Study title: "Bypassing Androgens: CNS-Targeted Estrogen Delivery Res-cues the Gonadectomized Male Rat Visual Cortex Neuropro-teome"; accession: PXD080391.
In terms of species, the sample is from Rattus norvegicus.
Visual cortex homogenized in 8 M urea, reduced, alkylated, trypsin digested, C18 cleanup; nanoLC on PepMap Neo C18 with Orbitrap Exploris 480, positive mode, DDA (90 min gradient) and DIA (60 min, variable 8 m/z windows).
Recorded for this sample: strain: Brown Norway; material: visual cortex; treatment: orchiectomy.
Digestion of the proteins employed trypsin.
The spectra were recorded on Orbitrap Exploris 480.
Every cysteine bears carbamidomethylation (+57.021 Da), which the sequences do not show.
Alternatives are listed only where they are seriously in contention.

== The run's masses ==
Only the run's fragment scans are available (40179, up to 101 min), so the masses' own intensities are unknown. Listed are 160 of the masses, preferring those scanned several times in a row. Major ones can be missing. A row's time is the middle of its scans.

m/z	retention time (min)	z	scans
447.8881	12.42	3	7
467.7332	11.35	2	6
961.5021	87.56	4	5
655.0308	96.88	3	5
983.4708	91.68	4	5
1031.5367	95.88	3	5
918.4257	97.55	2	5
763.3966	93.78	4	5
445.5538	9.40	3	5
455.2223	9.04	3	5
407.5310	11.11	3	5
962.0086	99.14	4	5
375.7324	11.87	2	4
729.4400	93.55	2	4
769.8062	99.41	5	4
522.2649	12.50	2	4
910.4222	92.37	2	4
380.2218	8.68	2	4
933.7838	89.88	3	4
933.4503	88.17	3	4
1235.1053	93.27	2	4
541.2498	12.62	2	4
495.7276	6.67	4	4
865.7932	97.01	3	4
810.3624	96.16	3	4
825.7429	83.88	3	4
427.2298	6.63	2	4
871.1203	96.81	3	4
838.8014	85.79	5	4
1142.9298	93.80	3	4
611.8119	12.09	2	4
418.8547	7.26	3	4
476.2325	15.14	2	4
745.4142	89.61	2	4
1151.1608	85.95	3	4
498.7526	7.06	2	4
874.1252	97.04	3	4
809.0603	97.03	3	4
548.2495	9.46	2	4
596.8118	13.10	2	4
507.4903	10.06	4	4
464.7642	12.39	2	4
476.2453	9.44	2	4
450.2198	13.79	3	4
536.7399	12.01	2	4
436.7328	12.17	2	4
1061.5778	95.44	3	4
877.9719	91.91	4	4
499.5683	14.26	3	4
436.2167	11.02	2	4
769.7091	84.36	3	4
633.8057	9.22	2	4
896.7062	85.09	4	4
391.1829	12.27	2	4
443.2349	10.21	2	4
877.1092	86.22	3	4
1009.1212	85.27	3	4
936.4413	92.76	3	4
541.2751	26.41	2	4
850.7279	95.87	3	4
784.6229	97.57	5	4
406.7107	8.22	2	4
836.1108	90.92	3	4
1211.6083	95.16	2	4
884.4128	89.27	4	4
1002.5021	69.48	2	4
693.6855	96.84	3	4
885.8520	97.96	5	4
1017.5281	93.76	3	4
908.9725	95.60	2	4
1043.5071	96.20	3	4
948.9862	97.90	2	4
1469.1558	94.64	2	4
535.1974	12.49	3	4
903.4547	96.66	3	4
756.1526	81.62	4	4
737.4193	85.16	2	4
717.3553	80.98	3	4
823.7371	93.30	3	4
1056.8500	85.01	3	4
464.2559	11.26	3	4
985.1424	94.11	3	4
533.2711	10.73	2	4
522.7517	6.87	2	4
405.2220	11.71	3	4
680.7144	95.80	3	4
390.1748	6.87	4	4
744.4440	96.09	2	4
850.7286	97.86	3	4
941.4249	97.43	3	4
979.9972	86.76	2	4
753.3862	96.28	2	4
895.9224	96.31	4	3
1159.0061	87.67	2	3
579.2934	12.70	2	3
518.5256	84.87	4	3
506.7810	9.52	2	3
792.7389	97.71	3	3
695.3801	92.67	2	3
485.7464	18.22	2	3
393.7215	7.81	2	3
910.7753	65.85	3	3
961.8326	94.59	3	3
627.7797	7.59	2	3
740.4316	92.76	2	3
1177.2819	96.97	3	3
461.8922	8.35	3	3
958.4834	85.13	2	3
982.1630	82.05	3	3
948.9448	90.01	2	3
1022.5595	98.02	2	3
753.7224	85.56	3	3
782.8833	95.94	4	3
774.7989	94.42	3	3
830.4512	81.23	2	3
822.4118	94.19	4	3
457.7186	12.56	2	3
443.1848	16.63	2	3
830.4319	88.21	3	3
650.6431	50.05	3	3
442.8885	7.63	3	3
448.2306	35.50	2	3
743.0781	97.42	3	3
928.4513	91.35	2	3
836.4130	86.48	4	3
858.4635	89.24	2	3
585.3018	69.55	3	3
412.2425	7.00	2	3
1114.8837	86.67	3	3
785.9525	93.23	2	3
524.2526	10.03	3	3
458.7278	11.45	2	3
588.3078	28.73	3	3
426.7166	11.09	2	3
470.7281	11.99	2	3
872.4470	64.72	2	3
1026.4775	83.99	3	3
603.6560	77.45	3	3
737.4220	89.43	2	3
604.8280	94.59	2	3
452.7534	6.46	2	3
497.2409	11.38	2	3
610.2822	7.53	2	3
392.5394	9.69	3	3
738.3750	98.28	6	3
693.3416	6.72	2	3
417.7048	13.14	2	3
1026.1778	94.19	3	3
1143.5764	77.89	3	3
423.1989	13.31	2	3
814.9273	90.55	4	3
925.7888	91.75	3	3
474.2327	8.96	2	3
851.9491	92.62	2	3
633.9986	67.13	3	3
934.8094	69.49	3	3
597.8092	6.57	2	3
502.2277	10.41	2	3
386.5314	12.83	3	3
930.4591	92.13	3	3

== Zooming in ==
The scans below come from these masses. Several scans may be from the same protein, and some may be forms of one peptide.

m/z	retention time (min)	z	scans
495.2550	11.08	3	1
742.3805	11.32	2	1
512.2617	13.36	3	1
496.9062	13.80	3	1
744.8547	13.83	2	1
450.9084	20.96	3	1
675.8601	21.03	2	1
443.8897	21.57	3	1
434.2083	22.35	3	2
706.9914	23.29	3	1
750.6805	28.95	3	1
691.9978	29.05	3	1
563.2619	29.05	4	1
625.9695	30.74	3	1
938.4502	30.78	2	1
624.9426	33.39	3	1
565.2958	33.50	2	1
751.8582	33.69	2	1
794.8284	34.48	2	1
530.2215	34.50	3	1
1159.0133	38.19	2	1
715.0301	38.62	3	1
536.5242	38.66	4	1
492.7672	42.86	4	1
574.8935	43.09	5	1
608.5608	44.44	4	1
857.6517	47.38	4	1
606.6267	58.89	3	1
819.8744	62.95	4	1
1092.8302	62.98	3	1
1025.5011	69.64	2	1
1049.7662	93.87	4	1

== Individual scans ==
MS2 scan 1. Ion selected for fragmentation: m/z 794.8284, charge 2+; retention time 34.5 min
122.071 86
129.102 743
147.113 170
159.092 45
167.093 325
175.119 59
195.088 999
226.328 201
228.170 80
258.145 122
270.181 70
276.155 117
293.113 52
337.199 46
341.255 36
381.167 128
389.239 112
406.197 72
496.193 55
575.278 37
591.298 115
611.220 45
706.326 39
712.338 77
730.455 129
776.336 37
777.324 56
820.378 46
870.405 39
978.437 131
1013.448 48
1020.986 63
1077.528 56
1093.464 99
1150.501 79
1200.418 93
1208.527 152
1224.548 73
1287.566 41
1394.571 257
What each peak is:
147.113	y1
276.155	y2
389.239	y3
591.298	y5
706.326	y6
978.437	y9
1093.464	y10
1394.571	y12
195.088	b2
381.167	b3
496.193	b4
611.220	b5
1200.418	b11
129.102	y1-H2O
258.145	y2-H2O
167.093	a2
159.092	imm W
Top hit: GHWDDGTNDSDLEK (confidence 99%)

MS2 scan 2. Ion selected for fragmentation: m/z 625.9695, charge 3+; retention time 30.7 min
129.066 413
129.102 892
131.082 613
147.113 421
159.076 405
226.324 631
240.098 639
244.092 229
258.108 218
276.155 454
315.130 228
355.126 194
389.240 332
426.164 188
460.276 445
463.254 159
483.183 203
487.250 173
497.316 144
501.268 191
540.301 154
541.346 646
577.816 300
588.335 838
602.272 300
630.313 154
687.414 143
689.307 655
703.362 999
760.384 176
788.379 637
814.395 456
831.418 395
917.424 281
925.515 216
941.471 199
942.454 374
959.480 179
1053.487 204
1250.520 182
What each peak is:
147.113	y1
276.155	y2
389.240	y3
460.276	y4
588.335	y6
703.362	y7
831.418	y8
959.480	y9
159.076	b2
487.250	b5
602.272	b6
689.307	b7
788.379	b8
917.424	b9
129.102	y1-H2O
814.395	y8-NH3
941.471	y9-H2O
942.454	y9-NH3
131.082	a2
760.384	a8
129.066	internal-GA
240.098	internal-EQ-H2O
244.092	internal-QD
258.108	internal-EQ
315.130	internal-DGAA
Top hit: SAEKADSVEQQDGAALEK (confidence 99%)

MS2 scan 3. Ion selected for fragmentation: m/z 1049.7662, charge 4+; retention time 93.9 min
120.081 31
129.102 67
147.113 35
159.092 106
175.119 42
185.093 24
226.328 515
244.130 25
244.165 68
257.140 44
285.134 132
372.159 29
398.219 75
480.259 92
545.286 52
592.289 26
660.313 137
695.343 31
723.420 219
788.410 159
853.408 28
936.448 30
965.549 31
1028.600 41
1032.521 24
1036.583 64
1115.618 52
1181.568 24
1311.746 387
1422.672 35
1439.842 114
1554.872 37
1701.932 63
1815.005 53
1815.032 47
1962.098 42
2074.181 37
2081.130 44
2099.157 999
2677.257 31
What each peak is:
147.113	y1
244.165	y2
723.420	y6
965.549	y8
1036.583	y9
853.408	b9
2677.257	b26
129.102	y1-H2O
159.092	imm W
Top hit: VPSAPGQESPVPDTESTAPMRNEPTTPSWLAEIPPWVPK (confidence 60%); something else (confidence 40%)

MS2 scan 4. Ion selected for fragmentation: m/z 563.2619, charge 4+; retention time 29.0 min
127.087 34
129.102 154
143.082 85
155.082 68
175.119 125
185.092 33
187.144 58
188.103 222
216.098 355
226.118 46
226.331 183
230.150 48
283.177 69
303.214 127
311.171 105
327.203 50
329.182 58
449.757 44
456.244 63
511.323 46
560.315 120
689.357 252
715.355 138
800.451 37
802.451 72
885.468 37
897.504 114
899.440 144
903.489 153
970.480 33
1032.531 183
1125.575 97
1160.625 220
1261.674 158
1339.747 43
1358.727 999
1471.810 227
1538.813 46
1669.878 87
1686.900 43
What each peak is:
329.182	b3
129.102	y1-H2O
311.171	b3-H2O
185.092	b4-NH3(2+)
Top hit: KAEGEREGEGGAGAPDSSSFSPK (confidence 60%); something else (confidence 40%)
Likely interfering peptide: NTLPTKETIEQEKR, charge 3, m/z 562.97; its peaks: y1 175.119, b2 216.098, y2 303.214, y4 560.315, y5 689.357, b8 885.468, y7 903.489, y8 1032.531, y9 1160.625, y10 1261.674, y11 1358.727, y12 1471.810

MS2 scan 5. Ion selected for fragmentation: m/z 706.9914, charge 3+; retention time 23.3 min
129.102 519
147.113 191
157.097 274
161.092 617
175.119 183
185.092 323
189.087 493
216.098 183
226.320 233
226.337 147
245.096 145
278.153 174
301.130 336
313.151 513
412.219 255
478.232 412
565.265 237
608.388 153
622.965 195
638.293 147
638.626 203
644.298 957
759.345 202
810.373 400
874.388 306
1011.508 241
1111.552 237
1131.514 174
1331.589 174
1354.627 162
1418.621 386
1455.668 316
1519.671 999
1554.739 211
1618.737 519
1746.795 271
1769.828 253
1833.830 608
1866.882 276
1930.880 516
What each peak is:
147.113	y1
478.232	y4
565.265	y5
759.345	y7
1131.514	y10
1331.589	y12
1418.621	y13
1519.671	y14
1618.737	y15
1746.795	y16
1833.830	y17
1930.880	y18
644.298	y18(3+)
189.087	b2
129.102	y1-H2O
810.373	y8-CH4SO
1354.627	y13-CH4SO
1455.668	y14-CH4SO
1554.739	y15-CH4SO
1769.828	y17-CH4SO
1866.882	y18-CH4SO
161.092	a2
157.097	internal-PS-CO
185.092	internal-PS
216.098	internal-SQ
245.096	internal-PM(ox)
313.151	internal-PSQ
412.219	internal-PSQV
Top hit: STPSQVTSAEEKDGHSPM(ox)SK (confidence 99%)

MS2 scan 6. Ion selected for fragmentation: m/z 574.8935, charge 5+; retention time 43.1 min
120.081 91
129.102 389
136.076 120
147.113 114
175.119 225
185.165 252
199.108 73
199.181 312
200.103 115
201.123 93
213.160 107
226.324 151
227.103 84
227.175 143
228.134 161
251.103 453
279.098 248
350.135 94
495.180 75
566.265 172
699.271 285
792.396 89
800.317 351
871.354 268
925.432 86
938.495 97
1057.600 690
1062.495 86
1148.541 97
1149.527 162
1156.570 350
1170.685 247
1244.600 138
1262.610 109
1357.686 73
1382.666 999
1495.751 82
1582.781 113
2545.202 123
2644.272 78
What each peak is:
175.119	y1
1156.570	y10
1382.666	y12
1495.751	y13
1582.781	y14
2545.202	y22
2644.272	y23
227.175	b2
1357.686	b12-H2O
199.181	a2
Top hit: ILVQEDRAPEHSIPEPTQTDRAPDR (confidence 90%)

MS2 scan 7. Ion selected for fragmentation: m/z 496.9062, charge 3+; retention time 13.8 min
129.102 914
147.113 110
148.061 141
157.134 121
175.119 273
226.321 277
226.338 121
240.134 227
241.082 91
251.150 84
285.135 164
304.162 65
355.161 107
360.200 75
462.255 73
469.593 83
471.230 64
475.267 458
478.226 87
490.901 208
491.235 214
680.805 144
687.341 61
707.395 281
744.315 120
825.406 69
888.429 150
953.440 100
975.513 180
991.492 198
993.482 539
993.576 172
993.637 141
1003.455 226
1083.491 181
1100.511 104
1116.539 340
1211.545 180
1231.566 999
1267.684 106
What each peak is:
175.119	y1
360.200	y3
888.429	y7
1003.455	y8
1116.539	y9
1231.566	y10
471.230	y4-NH3
240.134	b2-H2O
355.161	b3-H2O
490.901	precursor-H2O(3+)
491.235	precursor-NH3(3+)
Top hit: EKDLDREDQGQR (confidence 98%)

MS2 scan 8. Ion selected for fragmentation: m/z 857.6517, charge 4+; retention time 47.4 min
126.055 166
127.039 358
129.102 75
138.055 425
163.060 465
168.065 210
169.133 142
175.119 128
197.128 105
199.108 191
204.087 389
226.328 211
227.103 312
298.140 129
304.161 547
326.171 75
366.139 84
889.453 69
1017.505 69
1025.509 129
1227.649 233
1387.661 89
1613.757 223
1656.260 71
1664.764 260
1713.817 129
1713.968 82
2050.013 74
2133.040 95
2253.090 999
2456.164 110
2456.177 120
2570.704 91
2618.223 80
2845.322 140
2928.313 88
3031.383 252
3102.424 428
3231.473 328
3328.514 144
What each peak is:
175.119	y1
304.161	y2
1387.661	y11
1613.757	y13
2845.322	y24
3031.383	y26
3102.424	y27
3231.473	y28
3328.514	y29
1664.764	y29(2+)
197.128	b2
326.171	b3
1656.260	y29-NH3(2+)
169.133	a2
298.140	internal-PEA
Top hit: VPEAGESLATRDTEQTEPEQREPTPYPDER (confidence 90%)

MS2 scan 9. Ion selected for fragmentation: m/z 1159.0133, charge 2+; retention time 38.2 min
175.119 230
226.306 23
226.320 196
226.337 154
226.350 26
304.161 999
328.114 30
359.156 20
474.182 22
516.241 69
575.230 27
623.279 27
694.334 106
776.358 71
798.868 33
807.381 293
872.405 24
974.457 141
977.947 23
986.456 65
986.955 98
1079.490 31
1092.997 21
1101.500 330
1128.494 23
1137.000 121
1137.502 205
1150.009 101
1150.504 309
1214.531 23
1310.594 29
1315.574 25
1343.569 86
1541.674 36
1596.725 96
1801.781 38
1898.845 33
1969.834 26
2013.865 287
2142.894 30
What each peak is:
175.119	y1
304.161	y2
516.241	y4
776.358	y6
974.457	y8
694.334	y11(2+)
807.381	y13(2+)
986.456	y16(2+)
1101.500	y18(2+)
474.182	b4
575.230	b5
1214.531	b10
1343.569	b11
1541.674	b13
1801.781	b15
1898.845	b16
2013.865	b17
2142.894	b18
1596.725	y13-NH3
798.868	y13-NH3(2+)
977.947	y16-NH3(2+)
1092.997	y18-NH3(2+)
328.114	b3-H2O
1315.574	a11
1150.009	precursor-H2O(2+)
1150.504	precursor-NH3(2+)
359.156	internal-TEQ
986.955	y16(2+) isotope
Top hit: DTEQTEPEQREPTPYPDER (confidence 99%)

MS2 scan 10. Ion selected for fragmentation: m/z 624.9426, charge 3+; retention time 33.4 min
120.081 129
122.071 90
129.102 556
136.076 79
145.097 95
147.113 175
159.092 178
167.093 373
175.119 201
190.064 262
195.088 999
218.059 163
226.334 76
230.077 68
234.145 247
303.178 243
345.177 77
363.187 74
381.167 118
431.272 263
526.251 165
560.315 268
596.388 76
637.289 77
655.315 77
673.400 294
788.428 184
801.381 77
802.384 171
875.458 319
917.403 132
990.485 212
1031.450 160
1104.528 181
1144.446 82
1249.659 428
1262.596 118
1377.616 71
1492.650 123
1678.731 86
Relative to scan 1, this peptide measures about 284.16 Da heavier. Shared peaks include scan 1's b2 and b3. Moved by the same mass: that scan's y1 to 431.272 (y4 here), y2 to 560.315 (y5 here), y3 to 673.400 (y6 here), y5 to 875.458 (y8 here), y6 to 990.485 (y9 here).
What each peak is:
175.119	y1
303.178	y3
431.272	y4
560.315	y5
673.400	y6
788.428	y7
875.458	y8
990.485	y9
1104.528	y10
1262.596	y12
1377.616	y13
1492.650	y14
1678.731	y15
195.088	b2
381.167	b3
167.093	a2
230.077	internal-ND
159.092	imm W
Top hit: GHWDDGTNDSDLEKGAR (confidence 99%)

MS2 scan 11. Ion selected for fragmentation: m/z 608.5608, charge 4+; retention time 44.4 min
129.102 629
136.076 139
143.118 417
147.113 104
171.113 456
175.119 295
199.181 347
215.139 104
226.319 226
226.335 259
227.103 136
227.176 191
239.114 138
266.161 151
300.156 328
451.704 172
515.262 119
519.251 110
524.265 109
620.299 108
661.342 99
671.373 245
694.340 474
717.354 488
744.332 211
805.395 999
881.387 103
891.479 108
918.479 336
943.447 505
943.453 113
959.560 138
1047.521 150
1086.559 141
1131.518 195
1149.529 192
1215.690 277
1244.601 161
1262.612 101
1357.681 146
Compared with scan 6, this peptide measures about 439.22 Da lighter. The peaks in common include that scan's b2 and y1. Moved by the same mass: that scan's y10 to 717.354 (y6 here), y12 to 943.447 (y8 here).
What each peak is:
175.119	y1
519.251	y4
620.299	y5
717.354	y6
943.447	y8
227.176	b2
1262.612	y11-H2O
1357.681	b12-H2O
199.181	a2
Top hit: ILVQEDRAPEHSIPEPTQTDR (confidence 90%)
Likely interfering peptide: GLEISGTFTHR, charge 2, m/z 609.32; its peaks: b2 171.113, b3 300.156, y5 661.342, y7 805.395, y8 918.479, y9 1047.521

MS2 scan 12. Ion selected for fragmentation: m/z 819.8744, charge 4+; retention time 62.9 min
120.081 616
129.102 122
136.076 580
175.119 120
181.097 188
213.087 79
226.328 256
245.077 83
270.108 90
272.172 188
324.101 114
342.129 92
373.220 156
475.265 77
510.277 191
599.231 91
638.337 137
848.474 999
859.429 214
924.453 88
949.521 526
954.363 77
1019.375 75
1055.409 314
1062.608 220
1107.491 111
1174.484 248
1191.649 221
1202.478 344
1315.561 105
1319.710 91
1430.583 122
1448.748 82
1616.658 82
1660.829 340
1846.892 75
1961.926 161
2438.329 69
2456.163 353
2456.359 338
What each peak is:
175.119	y1
272.172	y2
373.220	y3
510.277	y4
638.337	y5
848.474	y7
949.521	y8
475.265	y8(2+)
1062.608	y9
1191.649	y10
1319.710	y11
1448.748	y12
1660.829	y14
859.429	y15(2+)
1846.892	y16
1961.926	y17
324.101	b2
954.363	b7
1055.409	b8
1202.478	b9
1315.561	b10
1430.583	b11
1616.658	b13
1174.484	a9
213.087	internal-PD
245.077	internal-DE
270.108	internal-GPD
342.129	internal-PDE
599.231	internal-PDEQE
120.081	imm F
136.076	imm Y
Top hit: YCEERESTFLDEGPDEQEITPLQHTPR (confidence 99%)

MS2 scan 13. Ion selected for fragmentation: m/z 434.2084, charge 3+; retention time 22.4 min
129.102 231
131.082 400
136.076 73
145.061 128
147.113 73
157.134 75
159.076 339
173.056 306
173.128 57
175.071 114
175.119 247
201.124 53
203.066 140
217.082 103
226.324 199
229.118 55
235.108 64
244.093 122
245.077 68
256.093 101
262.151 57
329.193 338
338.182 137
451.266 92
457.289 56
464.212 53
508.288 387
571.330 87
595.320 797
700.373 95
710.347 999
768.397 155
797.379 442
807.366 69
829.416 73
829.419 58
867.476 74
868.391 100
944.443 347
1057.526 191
What each peak is:
175.119	y1
329.193	y3
457.289	y4
571.330	y5
700.373	y6
829.416	y7
944.443	y8
1057.526	y9
173.056	b2
244.093	b3
464.212	y8-NH3(2+)
145.061	a2
Top hit: DGALDEENKPGR (confidence 99%)
Likely interfering peptide: ASDSGLYR, charge 2, m/z 434.71; its peaks: b2 159.076, y2 338.182, y3 451.266, y4 508.288, y5 595.320, y6 710.347, y7 797.379

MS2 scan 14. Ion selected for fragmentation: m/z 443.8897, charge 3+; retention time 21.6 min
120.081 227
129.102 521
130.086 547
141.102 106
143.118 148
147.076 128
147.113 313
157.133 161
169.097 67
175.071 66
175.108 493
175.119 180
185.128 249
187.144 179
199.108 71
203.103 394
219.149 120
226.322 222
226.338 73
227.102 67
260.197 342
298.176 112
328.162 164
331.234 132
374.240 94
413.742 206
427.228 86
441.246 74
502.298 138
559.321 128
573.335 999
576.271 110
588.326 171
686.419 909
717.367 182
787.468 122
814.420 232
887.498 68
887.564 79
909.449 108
What each peak is:
147.113	y1
909.449	y8
175.071	b2
129.102	y1-H2O
130.086	y1-NH3
147.076	a2
120.081	imm F
Top hit: SSFVEDKTTTSK (confidence 90%)
Likely interfering peptide: TTIAQQVK, charge 2, m/z 444.76; its peaks: b2 203.103, y3 374.240, y4 502.298, y5 573.335, y6 686.419, y7 787.468

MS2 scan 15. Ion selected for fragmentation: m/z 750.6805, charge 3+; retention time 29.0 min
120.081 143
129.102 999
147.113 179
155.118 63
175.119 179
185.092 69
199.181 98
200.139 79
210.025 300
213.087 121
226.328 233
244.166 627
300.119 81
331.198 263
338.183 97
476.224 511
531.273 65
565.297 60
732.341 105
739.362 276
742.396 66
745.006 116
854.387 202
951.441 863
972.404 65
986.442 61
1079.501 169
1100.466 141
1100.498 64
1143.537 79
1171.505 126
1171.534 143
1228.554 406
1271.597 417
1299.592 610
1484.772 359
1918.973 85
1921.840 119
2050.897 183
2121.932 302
What each peak is:
147.113	y1
244.166	y2
331.198	y3
565.297	y5
739.362	y7
854.387	y8
951.441	y9
476.224	y9(2+)
1079.501	y11
1921.840	y20
2050.897	y21
2121.932	y22
200.139	b2
1100.498	b11
1171.534	b12
1228.554	b13
1299.592	b14
129.102	y1-H2O
185.092	b4-NH3(2+)
1143.537	a12
1271.597	a14
745.006	precursor-NH3(3+)
213.087	internal-PD
300.119	internal-PDS
120.081	imm F
Top hit: KAEGEREGEGGAGAPDSSSFSPK (confidence 99%)

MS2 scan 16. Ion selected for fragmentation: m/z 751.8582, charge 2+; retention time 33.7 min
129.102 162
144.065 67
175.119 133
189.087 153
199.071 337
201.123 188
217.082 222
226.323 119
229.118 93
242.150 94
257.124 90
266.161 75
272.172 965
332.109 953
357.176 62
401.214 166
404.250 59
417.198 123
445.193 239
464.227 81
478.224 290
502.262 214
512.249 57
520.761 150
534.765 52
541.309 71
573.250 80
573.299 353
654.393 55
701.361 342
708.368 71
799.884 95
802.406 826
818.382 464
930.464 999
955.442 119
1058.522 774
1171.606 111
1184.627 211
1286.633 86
What each peak is:
175.119	y1
272.172	y2
401.214	y3
502.262	y4
573.299	y5
701.361	y6
802.406	y7
930.464	y8
1058.522	y9
1171.606	y10
1286.633	y11
217.082	b2
332.109	b3
445.193	b4
573.250	b5
520.761	y9-H2O(2+)
199.071	b2-H2O
189.087	a2
417.198	a4
201.123	internal-DL-CO
229.118	internal-DL
242.150	internal-LQ
257.124	internal-QQ
357.176	internal-DLQ
Top hit: DTDLQQTQATEPR (confidence 99%)

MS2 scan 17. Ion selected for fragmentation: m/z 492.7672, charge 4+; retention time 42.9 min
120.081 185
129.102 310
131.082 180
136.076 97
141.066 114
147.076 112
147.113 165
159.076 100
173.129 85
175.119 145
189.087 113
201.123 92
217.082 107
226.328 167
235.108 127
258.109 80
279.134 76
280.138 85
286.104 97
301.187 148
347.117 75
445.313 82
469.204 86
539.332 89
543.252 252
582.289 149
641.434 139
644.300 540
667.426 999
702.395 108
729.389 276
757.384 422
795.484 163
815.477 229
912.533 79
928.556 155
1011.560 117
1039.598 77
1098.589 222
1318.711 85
What each peak is:
147.113	y1
301.187	y3
667.426	y6
795.484	y7
1011.560	y9
1098.589	y10
543.252	b5
644.300	b6
757.384	b7
129.102	y1-H2O
147.076	a2
729.389	a7
173.129	internal-LS-CO
189.087	internal-DT-CO
201.123	internal-LS
217.082	internal-DT
258.109	internal-EQ
Top hit: SSRPDTLLSSEQPLRPGK (confidence 99%)

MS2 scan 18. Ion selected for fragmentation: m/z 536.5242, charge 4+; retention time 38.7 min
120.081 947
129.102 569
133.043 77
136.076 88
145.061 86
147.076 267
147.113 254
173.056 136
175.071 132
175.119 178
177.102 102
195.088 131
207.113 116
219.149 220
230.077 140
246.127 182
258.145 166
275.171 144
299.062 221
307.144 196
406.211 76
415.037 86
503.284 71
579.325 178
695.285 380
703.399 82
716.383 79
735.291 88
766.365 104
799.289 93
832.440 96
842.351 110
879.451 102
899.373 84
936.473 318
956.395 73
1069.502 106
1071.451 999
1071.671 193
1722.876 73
Against scan 14, the neutral mass is about 813.42 Da heavier. Shared peaks include that scan's b2 and y1. Shifted by that mass: scan 14's y8 to 1722.876 (y15 here).
What each peak is:
147.113	y1
275.171	y2
503.284	y4
703.399	y6
832.440	y7
1722.876	y15
175.071	b2
129.102	y1-H2O
258.145	y2-NH3
147.076	a2
120.081	imm F
Top hit: SSFVEDKTTTSKETVLDQK (confidence 90%)

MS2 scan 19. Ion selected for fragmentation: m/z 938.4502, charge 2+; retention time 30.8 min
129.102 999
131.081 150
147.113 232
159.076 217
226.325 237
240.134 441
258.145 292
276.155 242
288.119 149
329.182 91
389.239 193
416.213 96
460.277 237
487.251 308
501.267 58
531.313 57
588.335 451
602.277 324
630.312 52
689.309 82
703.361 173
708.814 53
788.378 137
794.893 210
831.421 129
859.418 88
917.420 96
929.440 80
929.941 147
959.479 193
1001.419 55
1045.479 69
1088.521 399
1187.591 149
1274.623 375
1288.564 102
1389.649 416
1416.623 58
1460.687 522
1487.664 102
The same neutral mass as scan 2, at another charge and at about the same time. The peaks in common include scan 2's y1, y2, y3, y4, y6, y7, y8 and y9.
What each peak is:
147.113	y1
276.155	y2
389.239	y3
460.277	y4
531.313	y5
588.335	y6
703.361	y7
831.421	y8
959.479	y9
1088.521	y10
1187.591	y11
1274.623	y12
1389.649	y13
1460.687	y14
794.893	y15(2+)
859.418	y16(2+)
159.076	b2
288.119	b3
416.213	b4
487.251	b5
602.277	b6
689.309	b7
788.378	b8
917.420	b9
1045.479	b10
1288.564	b12
1416.623	b14
708.814	b14(2+)
1487.664	b15
129.102	y1-H2O
258.145	y2-H2O
131.081	a2
929.440	precursor-H2O(2+)
929.941	precursor-NH3(2+)
329.182	internal-AEK
Top hit: SAEKADSVEQQDGAALEK (confidence 99%)

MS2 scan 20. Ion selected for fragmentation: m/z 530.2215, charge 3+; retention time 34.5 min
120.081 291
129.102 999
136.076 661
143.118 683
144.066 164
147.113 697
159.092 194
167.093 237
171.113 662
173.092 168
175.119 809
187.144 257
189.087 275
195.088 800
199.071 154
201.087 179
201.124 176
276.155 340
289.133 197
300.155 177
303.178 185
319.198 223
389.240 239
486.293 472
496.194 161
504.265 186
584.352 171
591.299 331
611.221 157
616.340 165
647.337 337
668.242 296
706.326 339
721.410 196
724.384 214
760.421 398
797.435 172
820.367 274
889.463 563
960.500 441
Same neutral mass as scan 1, in a different charge state and at about the same time. Shared peaks include that scan's b2, b4, b5, y1, y2, y3, y5 and y6.
What each peak is:
147.113	y1
276.155	y2
389.240	y3
504.265	y4
591.299	y5
706.326	y6
820.367	y7
195.088	b2
496.194	b4
611.221	b5
668.242	b6
129.102	y1-H2O
167.093	a2
159.092	imm W
Top hit: GHWDDGTNDSDLEK (confidence 99%)
Likely interfering peptide: VAELNDVTAK, charge 2, m/z 530.29; its peaks: b2 171.113, b3 300.155, y3 319.198, y6 647.337, y7 760.421, y8 889.463, y9 960.500

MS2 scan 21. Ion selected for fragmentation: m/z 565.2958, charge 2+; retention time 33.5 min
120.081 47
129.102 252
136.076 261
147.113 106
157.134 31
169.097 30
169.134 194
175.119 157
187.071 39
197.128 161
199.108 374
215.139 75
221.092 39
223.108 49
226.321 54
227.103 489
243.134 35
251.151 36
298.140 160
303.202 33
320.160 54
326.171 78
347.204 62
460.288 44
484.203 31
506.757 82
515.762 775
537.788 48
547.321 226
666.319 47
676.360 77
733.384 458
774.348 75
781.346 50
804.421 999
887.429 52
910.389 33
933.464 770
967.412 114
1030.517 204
Compared with scan 8, this peptide measures about 2298.00 Da lighter. Shared peaks include scan 8's b2, b3 and y1. Shifted by that mass: that scan's y24 to 547.321 (y5 here), y26 to 733.384 (y7 here), y27 to 804.421 (y8 here), y28 to 933.464 (y9 here), y29 to 1030.517 (y10 here).
What each peak is:
175.119	y1
347.204	y3
460.288	y4
547.321	y5
676.360	y6
733.384	y7
804.421	y8
933.464	y9
1030.517	y10
515.762	y10(2+)
197.128	b2
326.171	b3
506.757	y10-H2O(2+)
169.134	a2
187.071	internal-GE
199.108	internal-PE-CO
227.103	internal-PE
298.140	internal-PEA
484.203	internal-PEAGE
Top hit: VPEAGESLATR (confidence 99%)

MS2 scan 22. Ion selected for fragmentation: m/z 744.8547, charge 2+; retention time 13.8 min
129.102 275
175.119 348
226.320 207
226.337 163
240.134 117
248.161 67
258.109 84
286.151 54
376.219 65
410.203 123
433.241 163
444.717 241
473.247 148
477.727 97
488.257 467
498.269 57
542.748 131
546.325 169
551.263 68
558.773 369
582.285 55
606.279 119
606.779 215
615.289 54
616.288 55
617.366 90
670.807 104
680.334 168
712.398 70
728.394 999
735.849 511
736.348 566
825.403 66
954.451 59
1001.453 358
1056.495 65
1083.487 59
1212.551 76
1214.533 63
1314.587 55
What each peak is:
175.119	y1
488.257	y4
444.717	y7(2+)
558.773	y9(2+)
616.288	y10(2+)
680.334	y11(2+)
1001.453	b8
1314.587	b11
286.151	y2-NH3
1214.533	y10-NH3
240.134	b2-H2O
735.849	precursor-H2O(2+)
736.348	precursor-NH3(2+)
Top hit: EKDLDREDQGQR (confidence 99%)

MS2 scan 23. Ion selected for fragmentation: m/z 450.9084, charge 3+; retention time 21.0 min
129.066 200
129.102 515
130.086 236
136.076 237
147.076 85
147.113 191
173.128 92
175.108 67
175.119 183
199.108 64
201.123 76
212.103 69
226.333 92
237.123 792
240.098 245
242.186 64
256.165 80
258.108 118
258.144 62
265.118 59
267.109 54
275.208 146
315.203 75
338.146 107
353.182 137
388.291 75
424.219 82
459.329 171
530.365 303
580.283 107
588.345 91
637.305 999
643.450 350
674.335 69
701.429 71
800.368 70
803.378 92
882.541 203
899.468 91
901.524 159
What each peak is:
147.113	y1
129.102	y1-H2O
130.086	y1-NH3
258.144	y2-NH3
175.108	a2
Top hit: TTTSKETVLDQK (confidence 60%); something else (confidence 40%)
Likely interfering peptide: EQLAALKK, charge 2, m/z 450.78; its peaks: b2 258.108, y2 275.208, y3 388.291, y4 459.329, y5 530.365, y6 643.450

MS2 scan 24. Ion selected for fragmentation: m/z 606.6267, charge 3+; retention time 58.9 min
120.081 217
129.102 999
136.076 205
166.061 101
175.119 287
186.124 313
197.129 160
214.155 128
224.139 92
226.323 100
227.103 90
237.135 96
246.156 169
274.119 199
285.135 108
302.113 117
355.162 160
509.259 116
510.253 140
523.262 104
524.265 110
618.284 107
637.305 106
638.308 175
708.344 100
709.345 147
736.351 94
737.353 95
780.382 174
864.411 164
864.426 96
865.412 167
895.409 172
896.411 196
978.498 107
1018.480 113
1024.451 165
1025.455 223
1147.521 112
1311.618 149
What each peak is:
175.119	y1
246.156	y2
618.284	y5
1018.480	y9
1147.521	y10
638.308	y11(2+)
302.113	b2
274.119	a2
Top hit: DWALGKEGETLDQEAR (confidence 90%)

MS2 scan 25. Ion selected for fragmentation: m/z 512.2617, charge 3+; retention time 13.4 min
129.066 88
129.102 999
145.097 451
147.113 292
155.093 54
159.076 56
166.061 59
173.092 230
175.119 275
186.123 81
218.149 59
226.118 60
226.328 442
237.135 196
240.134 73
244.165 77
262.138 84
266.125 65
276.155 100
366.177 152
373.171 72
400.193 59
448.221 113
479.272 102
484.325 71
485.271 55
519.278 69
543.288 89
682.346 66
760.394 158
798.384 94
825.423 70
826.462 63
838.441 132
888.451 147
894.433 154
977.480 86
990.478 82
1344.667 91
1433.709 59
What each peak is:
147.113	y1
262.138	y2
519.278	y4
977.480	y8
1433.709	y12
173.092	b2
129.102	y1-H2O
373.171	y3-H2O
1344.667	y11-H2O
145.097	a2
Top hit: TAEQKDETLKEDK (confidence 90%)

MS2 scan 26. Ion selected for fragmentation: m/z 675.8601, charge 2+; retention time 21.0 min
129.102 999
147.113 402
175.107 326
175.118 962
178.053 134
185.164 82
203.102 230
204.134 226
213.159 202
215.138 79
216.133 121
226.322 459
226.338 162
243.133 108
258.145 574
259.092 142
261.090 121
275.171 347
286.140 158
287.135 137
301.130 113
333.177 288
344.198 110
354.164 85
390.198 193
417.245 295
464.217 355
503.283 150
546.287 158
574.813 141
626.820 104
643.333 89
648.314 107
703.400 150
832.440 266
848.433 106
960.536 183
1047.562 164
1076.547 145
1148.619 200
Compared with scan 18, this peptide measures about 792.36 Da lighter. Recurring here: that scan's y1, y2, y4, y6 and y7.
What each peak is:
147.113	y1
275.171	y2
390.198	y3
503.283	y4
703.400	y6
832.440	y7
960.536	y8
1047.562	y9
1148.619	y10
574.813	y10(2+)
203.102	b2
648.314	b6
848.433	b8
1076.547	b10
129.102	y1-H2O
258.145	y2-NH3
286.140	b3-H2O
175.107	a2
185.164	internal-VL-CO
213.159	internal-VL
216.133	internal-SK
Top hit: TTTSKETVLDQK (confidence 99%)

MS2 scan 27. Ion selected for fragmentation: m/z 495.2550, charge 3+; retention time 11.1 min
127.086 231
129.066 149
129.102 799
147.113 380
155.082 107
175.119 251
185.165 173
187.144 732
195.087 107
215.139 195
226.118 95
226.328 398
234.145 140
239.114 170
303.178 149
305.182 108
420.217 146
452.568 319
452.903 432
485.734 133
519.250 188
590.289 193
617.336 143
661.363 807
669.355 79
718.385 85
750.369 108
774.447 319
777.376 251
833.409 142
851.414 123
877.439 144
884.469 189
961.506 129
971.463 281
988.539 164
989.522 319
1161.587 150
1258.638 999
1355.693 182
What each peak is:
175.119	y1
303.178	y2
519.250	y4
590.289	y5
718.385	y6
833.409	y7
961.506	y8
1161.587	y10
1258.638	y11
420.217	y11(3+)
1355.693	y12
452.568	y12(3+)
129.066	b2
226.118	b3
877.439	b9-NH3
669.355	internal-PAEKDK
452.903	y12(3+) isotope
Top hit: AGPPAEKDKASEQR (confidence 99%)

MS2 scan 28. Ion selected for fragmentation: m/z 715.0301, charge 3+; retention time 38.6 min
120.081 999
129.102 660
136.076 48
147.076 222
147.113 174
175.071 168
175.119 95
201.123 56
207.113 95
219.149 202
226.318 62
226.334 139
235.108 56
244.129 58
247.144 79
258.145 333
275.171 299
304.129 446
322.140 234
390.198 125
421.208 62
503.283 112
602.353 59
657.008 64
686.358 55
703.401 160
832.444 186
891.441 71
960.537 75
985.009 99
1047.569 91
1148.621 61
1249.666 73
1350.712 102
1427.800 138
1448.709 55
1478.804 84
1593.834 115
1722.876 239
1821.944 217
Same neutral mass as scan 18, in a different charge state and at about the same time. Shared peaks include scan 18's b2, y1, y2, y4, y6, y7 and y15.
What each peak is:
147.113	y1
275.171	y2
390.198	y3
503.283	y4
602.353	y5
703.401	y6
832.444	y7
960.537	y8
1047.569	y9
1148.621	y10
1249.666	y11
1350.712	y12
1478.804	y13
1593.834	y14
1722.876	y15
1821.944	y16
985.009	y17(2+)
657.008	y17(3+)
175.071	b2
322.140	b3
421.208	b4
129.102	y1-H2O
258.145	y2-NH3
304.129	b3-H2O
147.076	a2
201.123	internal-TV
207.113	internal-SF-CO
219.149	internal-FV-CO
235.108	internal-SF
244.129	internal-DK
247.144	internal-FV
120.081	imm F
Top hit: SSFVEDKTTTSKETVLDQK (confidence 99%)

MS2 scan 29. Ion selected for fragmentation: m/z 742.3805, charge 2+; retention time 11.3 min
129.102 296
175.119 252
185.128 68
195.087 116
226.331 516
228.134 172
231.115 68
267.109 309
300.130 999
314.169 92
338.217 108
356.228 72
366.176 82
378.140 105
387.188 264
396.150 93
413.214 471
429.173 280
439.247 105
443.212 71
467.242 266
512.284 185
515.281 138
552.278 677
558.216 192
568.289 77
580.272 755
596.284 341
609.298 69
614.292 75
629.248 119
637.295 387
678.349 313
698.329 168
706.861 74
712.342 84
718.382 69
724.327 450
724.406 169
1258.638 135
Same neutral mass as scan 27, in a different charge state and at about the same time. Shared peaks include scan 27's y1, y6 and y11.
What each peak is:
175.119	y1
718.382	y6
1258.638	y11
678.349	y12(2+)
706.861	y13(2+)
Top hit: AGPPAEKDKASEQR (confidence 90%)

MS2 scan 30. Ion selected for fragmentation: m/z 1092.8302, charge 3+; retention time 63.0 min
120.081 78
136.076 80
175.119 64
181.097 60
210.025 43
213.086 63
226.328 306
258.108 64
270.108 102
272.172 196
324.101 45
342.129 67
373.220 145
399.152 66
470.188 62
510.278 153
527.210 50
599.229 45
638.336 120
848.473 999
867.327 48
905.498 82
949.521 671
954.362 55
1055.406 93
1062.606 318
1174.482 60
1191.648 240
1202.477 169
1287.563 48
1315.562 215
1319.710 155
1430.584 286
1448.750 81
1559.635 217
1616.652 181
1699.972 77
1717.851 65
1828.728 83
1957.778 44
The same neutral mass as scan 12, at another charge and at about the same time. Shared peaks include scan 12's y4, y5, y7, y8, y9, y10, y11 and y12.
What each peak is:
175.119	y1
272.172	y2
373.220	y3
510.278	y4
638.336	y5
848.473	y7
949.521	y8
1062.606	y9
1191.648	y10
1319.710	y11
1448.750	y12
1717.851	y15
324.101	b2
867.327	b6
954.362	b7
1055.406	b8
1202.477	b9
1315.562	b10
1430.584	b11
1559.635	b12
1616.652	b13
1828.728	b15
1957.778	b16
1174.482	a9
1287.563	a10
213.086	internal-PD
258.108	internal-EQ
270.108	internal-GPD
342.129	internal-PDE
399.152	internal-DEGP
470.188	internal-PDEQ
599.229	internal-PDEQE
120.081	imm F
136.076	imm Y
Top hit: YCEERESTFLDEGPDEQEITPLQHTPR (confidence 99%)

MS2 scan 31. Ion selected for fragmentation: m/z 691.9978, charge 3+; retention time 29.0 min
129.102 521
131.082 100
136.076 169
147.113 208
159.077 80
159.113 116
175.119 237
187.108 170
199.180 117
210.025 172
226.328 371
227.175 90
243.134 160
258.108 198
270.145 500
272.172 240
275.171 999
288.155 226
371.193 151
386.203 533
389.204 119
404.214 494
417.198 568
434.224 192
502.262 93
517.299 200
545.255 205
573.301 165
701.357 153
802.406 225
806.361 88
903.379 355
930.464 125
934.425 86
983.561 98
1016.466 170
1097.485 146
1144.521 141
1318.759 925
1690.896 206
Relative to scan 16, this peptide measures about 571.27 Da heavier. Recurring here: scan 16's y1, y2, y4, y5, y6, y7 and y8. Shifted by that mass: scan 16's b3 to 903.379 (b8 here), b4 to 1016.466 (b9 here), b5 to 1144.521 (b10 here).
What each peak is:
175.119	y1
272.172	y2
502.262	y4
573.301	y5
701.357	y6
802.406	y7
930.464	y8
159.077	b2
903.379	b8
1016.466	b9
1144.521	b10
131.082	a2
Top hit: ASEQRDTDLQQTQATEPR (confidence 99%)

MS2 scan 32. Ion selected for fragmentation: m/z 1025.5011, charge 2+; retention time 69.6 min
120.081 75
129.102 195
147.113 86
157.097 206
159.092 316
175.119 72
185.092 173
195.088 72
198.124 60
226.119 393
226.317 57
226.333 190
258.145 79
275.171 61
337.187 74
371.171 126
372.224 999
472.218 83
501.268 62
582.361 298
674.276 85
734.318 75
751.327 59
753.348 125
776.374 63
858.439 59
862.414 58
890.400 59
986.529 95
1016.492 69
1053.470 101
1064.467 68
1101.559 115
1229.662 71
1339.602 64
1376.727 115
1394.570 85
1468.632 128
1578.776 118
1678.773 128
What each peak is:
147.113	y1
275.171	y2
372.224	y3
582.361	y5
986.529	y8
1101.559	y9
1229.662	y10
1376.727	y11
1578.776	y13
185.092	b2
371.171	b3
472.218	b4
674.276	b6
1064.467	b9
1339.602	b11
1468.632	b12
1678.773	b14
129.102	y1-H2O
258.145	y2-NH3
157.097	a2
1016.492	precursor-H2O(2+)
198.124	internal-PQ-CO
226.119	internal-PQ
734.318	internal-PWTSDF
120.081	imm F
159.092	imm W
Top hit: SPWTSDFKDFQEPLPQK (confidence 99%)

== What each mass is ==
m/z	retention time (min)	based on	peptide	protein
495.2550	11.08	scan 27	AGPPAEKDKASEQR	Map1a
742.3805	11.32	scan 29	AGPPAEKDKASEQR	Map1a
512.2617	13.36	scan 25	TAEQKDETLKEDK	Map1a
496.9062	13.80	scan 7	EKDLDREDQGQR	Map1a
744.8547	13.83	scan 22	EKDLDREDQGQR	Map1a
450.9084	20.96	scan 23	TTTSKETVLDQK (uncertain)	Map1a, if the peptide is right
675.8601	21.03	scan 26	TTTSKETVLDQK	Map1a
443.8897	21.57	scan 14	SSFVEDKTTTSK	Map1a
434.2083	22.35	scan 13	DGALDEENKPGR	Map1a
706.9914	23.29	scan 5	STPSQVTSAEEKDGHSPM(ox)SK	Map1a
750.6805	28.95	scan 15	KAEGEREGEGGAGAPDSSSFSPK	Map1a
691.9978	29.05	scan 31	ASEQRDTDLQQTQATEPR	Map1a
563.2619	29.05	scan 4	KAEGEREGEGGAGAPDSSSFSPK (uncertain)	Map1a, if the peptide is right
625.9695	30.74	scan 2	SAEKADSVEQQDGAALEK	Map1a
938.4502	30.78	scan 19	SAEKADSVEQQDGAALEK	Map1a
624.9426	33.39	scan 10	GHWDDGTNDSDLEKGAR	Map1a
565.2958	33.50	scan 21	VPEAGESLATR	Map1a
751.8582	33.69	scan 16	DTDLQQTQATEPR	Map1a
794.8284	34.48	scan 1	GHWDDGTNDSDLEK	Map1a
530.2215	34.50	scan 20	GHWDDGTNDSDLEK	Map1a
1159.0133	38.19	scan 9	DTEQTEPEQREPTPYPDER	Map1a
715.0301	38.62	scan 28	SSFVEDKTTTSKETVLDQK	Map1a
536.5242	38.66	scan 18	SSFVEDKTTTSKETVLDQK	Map1a
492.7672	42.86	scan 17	SSRPDTLLSSEQPLRPGK	Map1a
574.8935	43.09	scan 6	ILVQEDRAPEHSIPEPTQTDRAPDR	Map1a
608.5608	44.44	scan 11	ILVQEDRAPEHSIPEPTQTDR	Map1a
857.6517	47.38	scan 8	VPEAGESLATRDTEQTEPEQREPTPYPDER	Map1a
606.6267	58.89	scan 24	DWALGKEGETLDQEAR	Map1a
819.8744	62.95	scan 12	YCEERESTFLDEGPDEQEITPLQHTPR	Map1a
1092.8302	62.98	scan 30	YCEERESTFLDEGPDEQEITPLQHTPR	Map1a
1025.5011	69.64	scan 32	SPWTSDFKDFQEPLPQK	Map1a
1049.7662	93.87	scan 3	VPSAPGQESPVPDTESTAPMRNEPTTPSWLAEIPPWVPK (uncertain)	Map1a, if the peptide is right

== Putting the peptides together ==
- Scans 1, 2, 5, 6, 7, 8, 9, 10, 11, 12, 13, 14, 15, 16, 17, 18, 19, 20, 21, 22, 24, 25, 26, 27, 28, 29, 30, 31 and 32: 23 peptides of Microtubule-associated protein 1A (Map1a, P34926). These scans cover residues 1359-1370, 1400-1438, 1467-1491, 1515-1543, 1549-1585, 1688-1731, 1877-1929, 2068-2084, 2375-2392 and 2620-2639 of its 2774 residues. Scans 3, 4 and 23 may belong here too.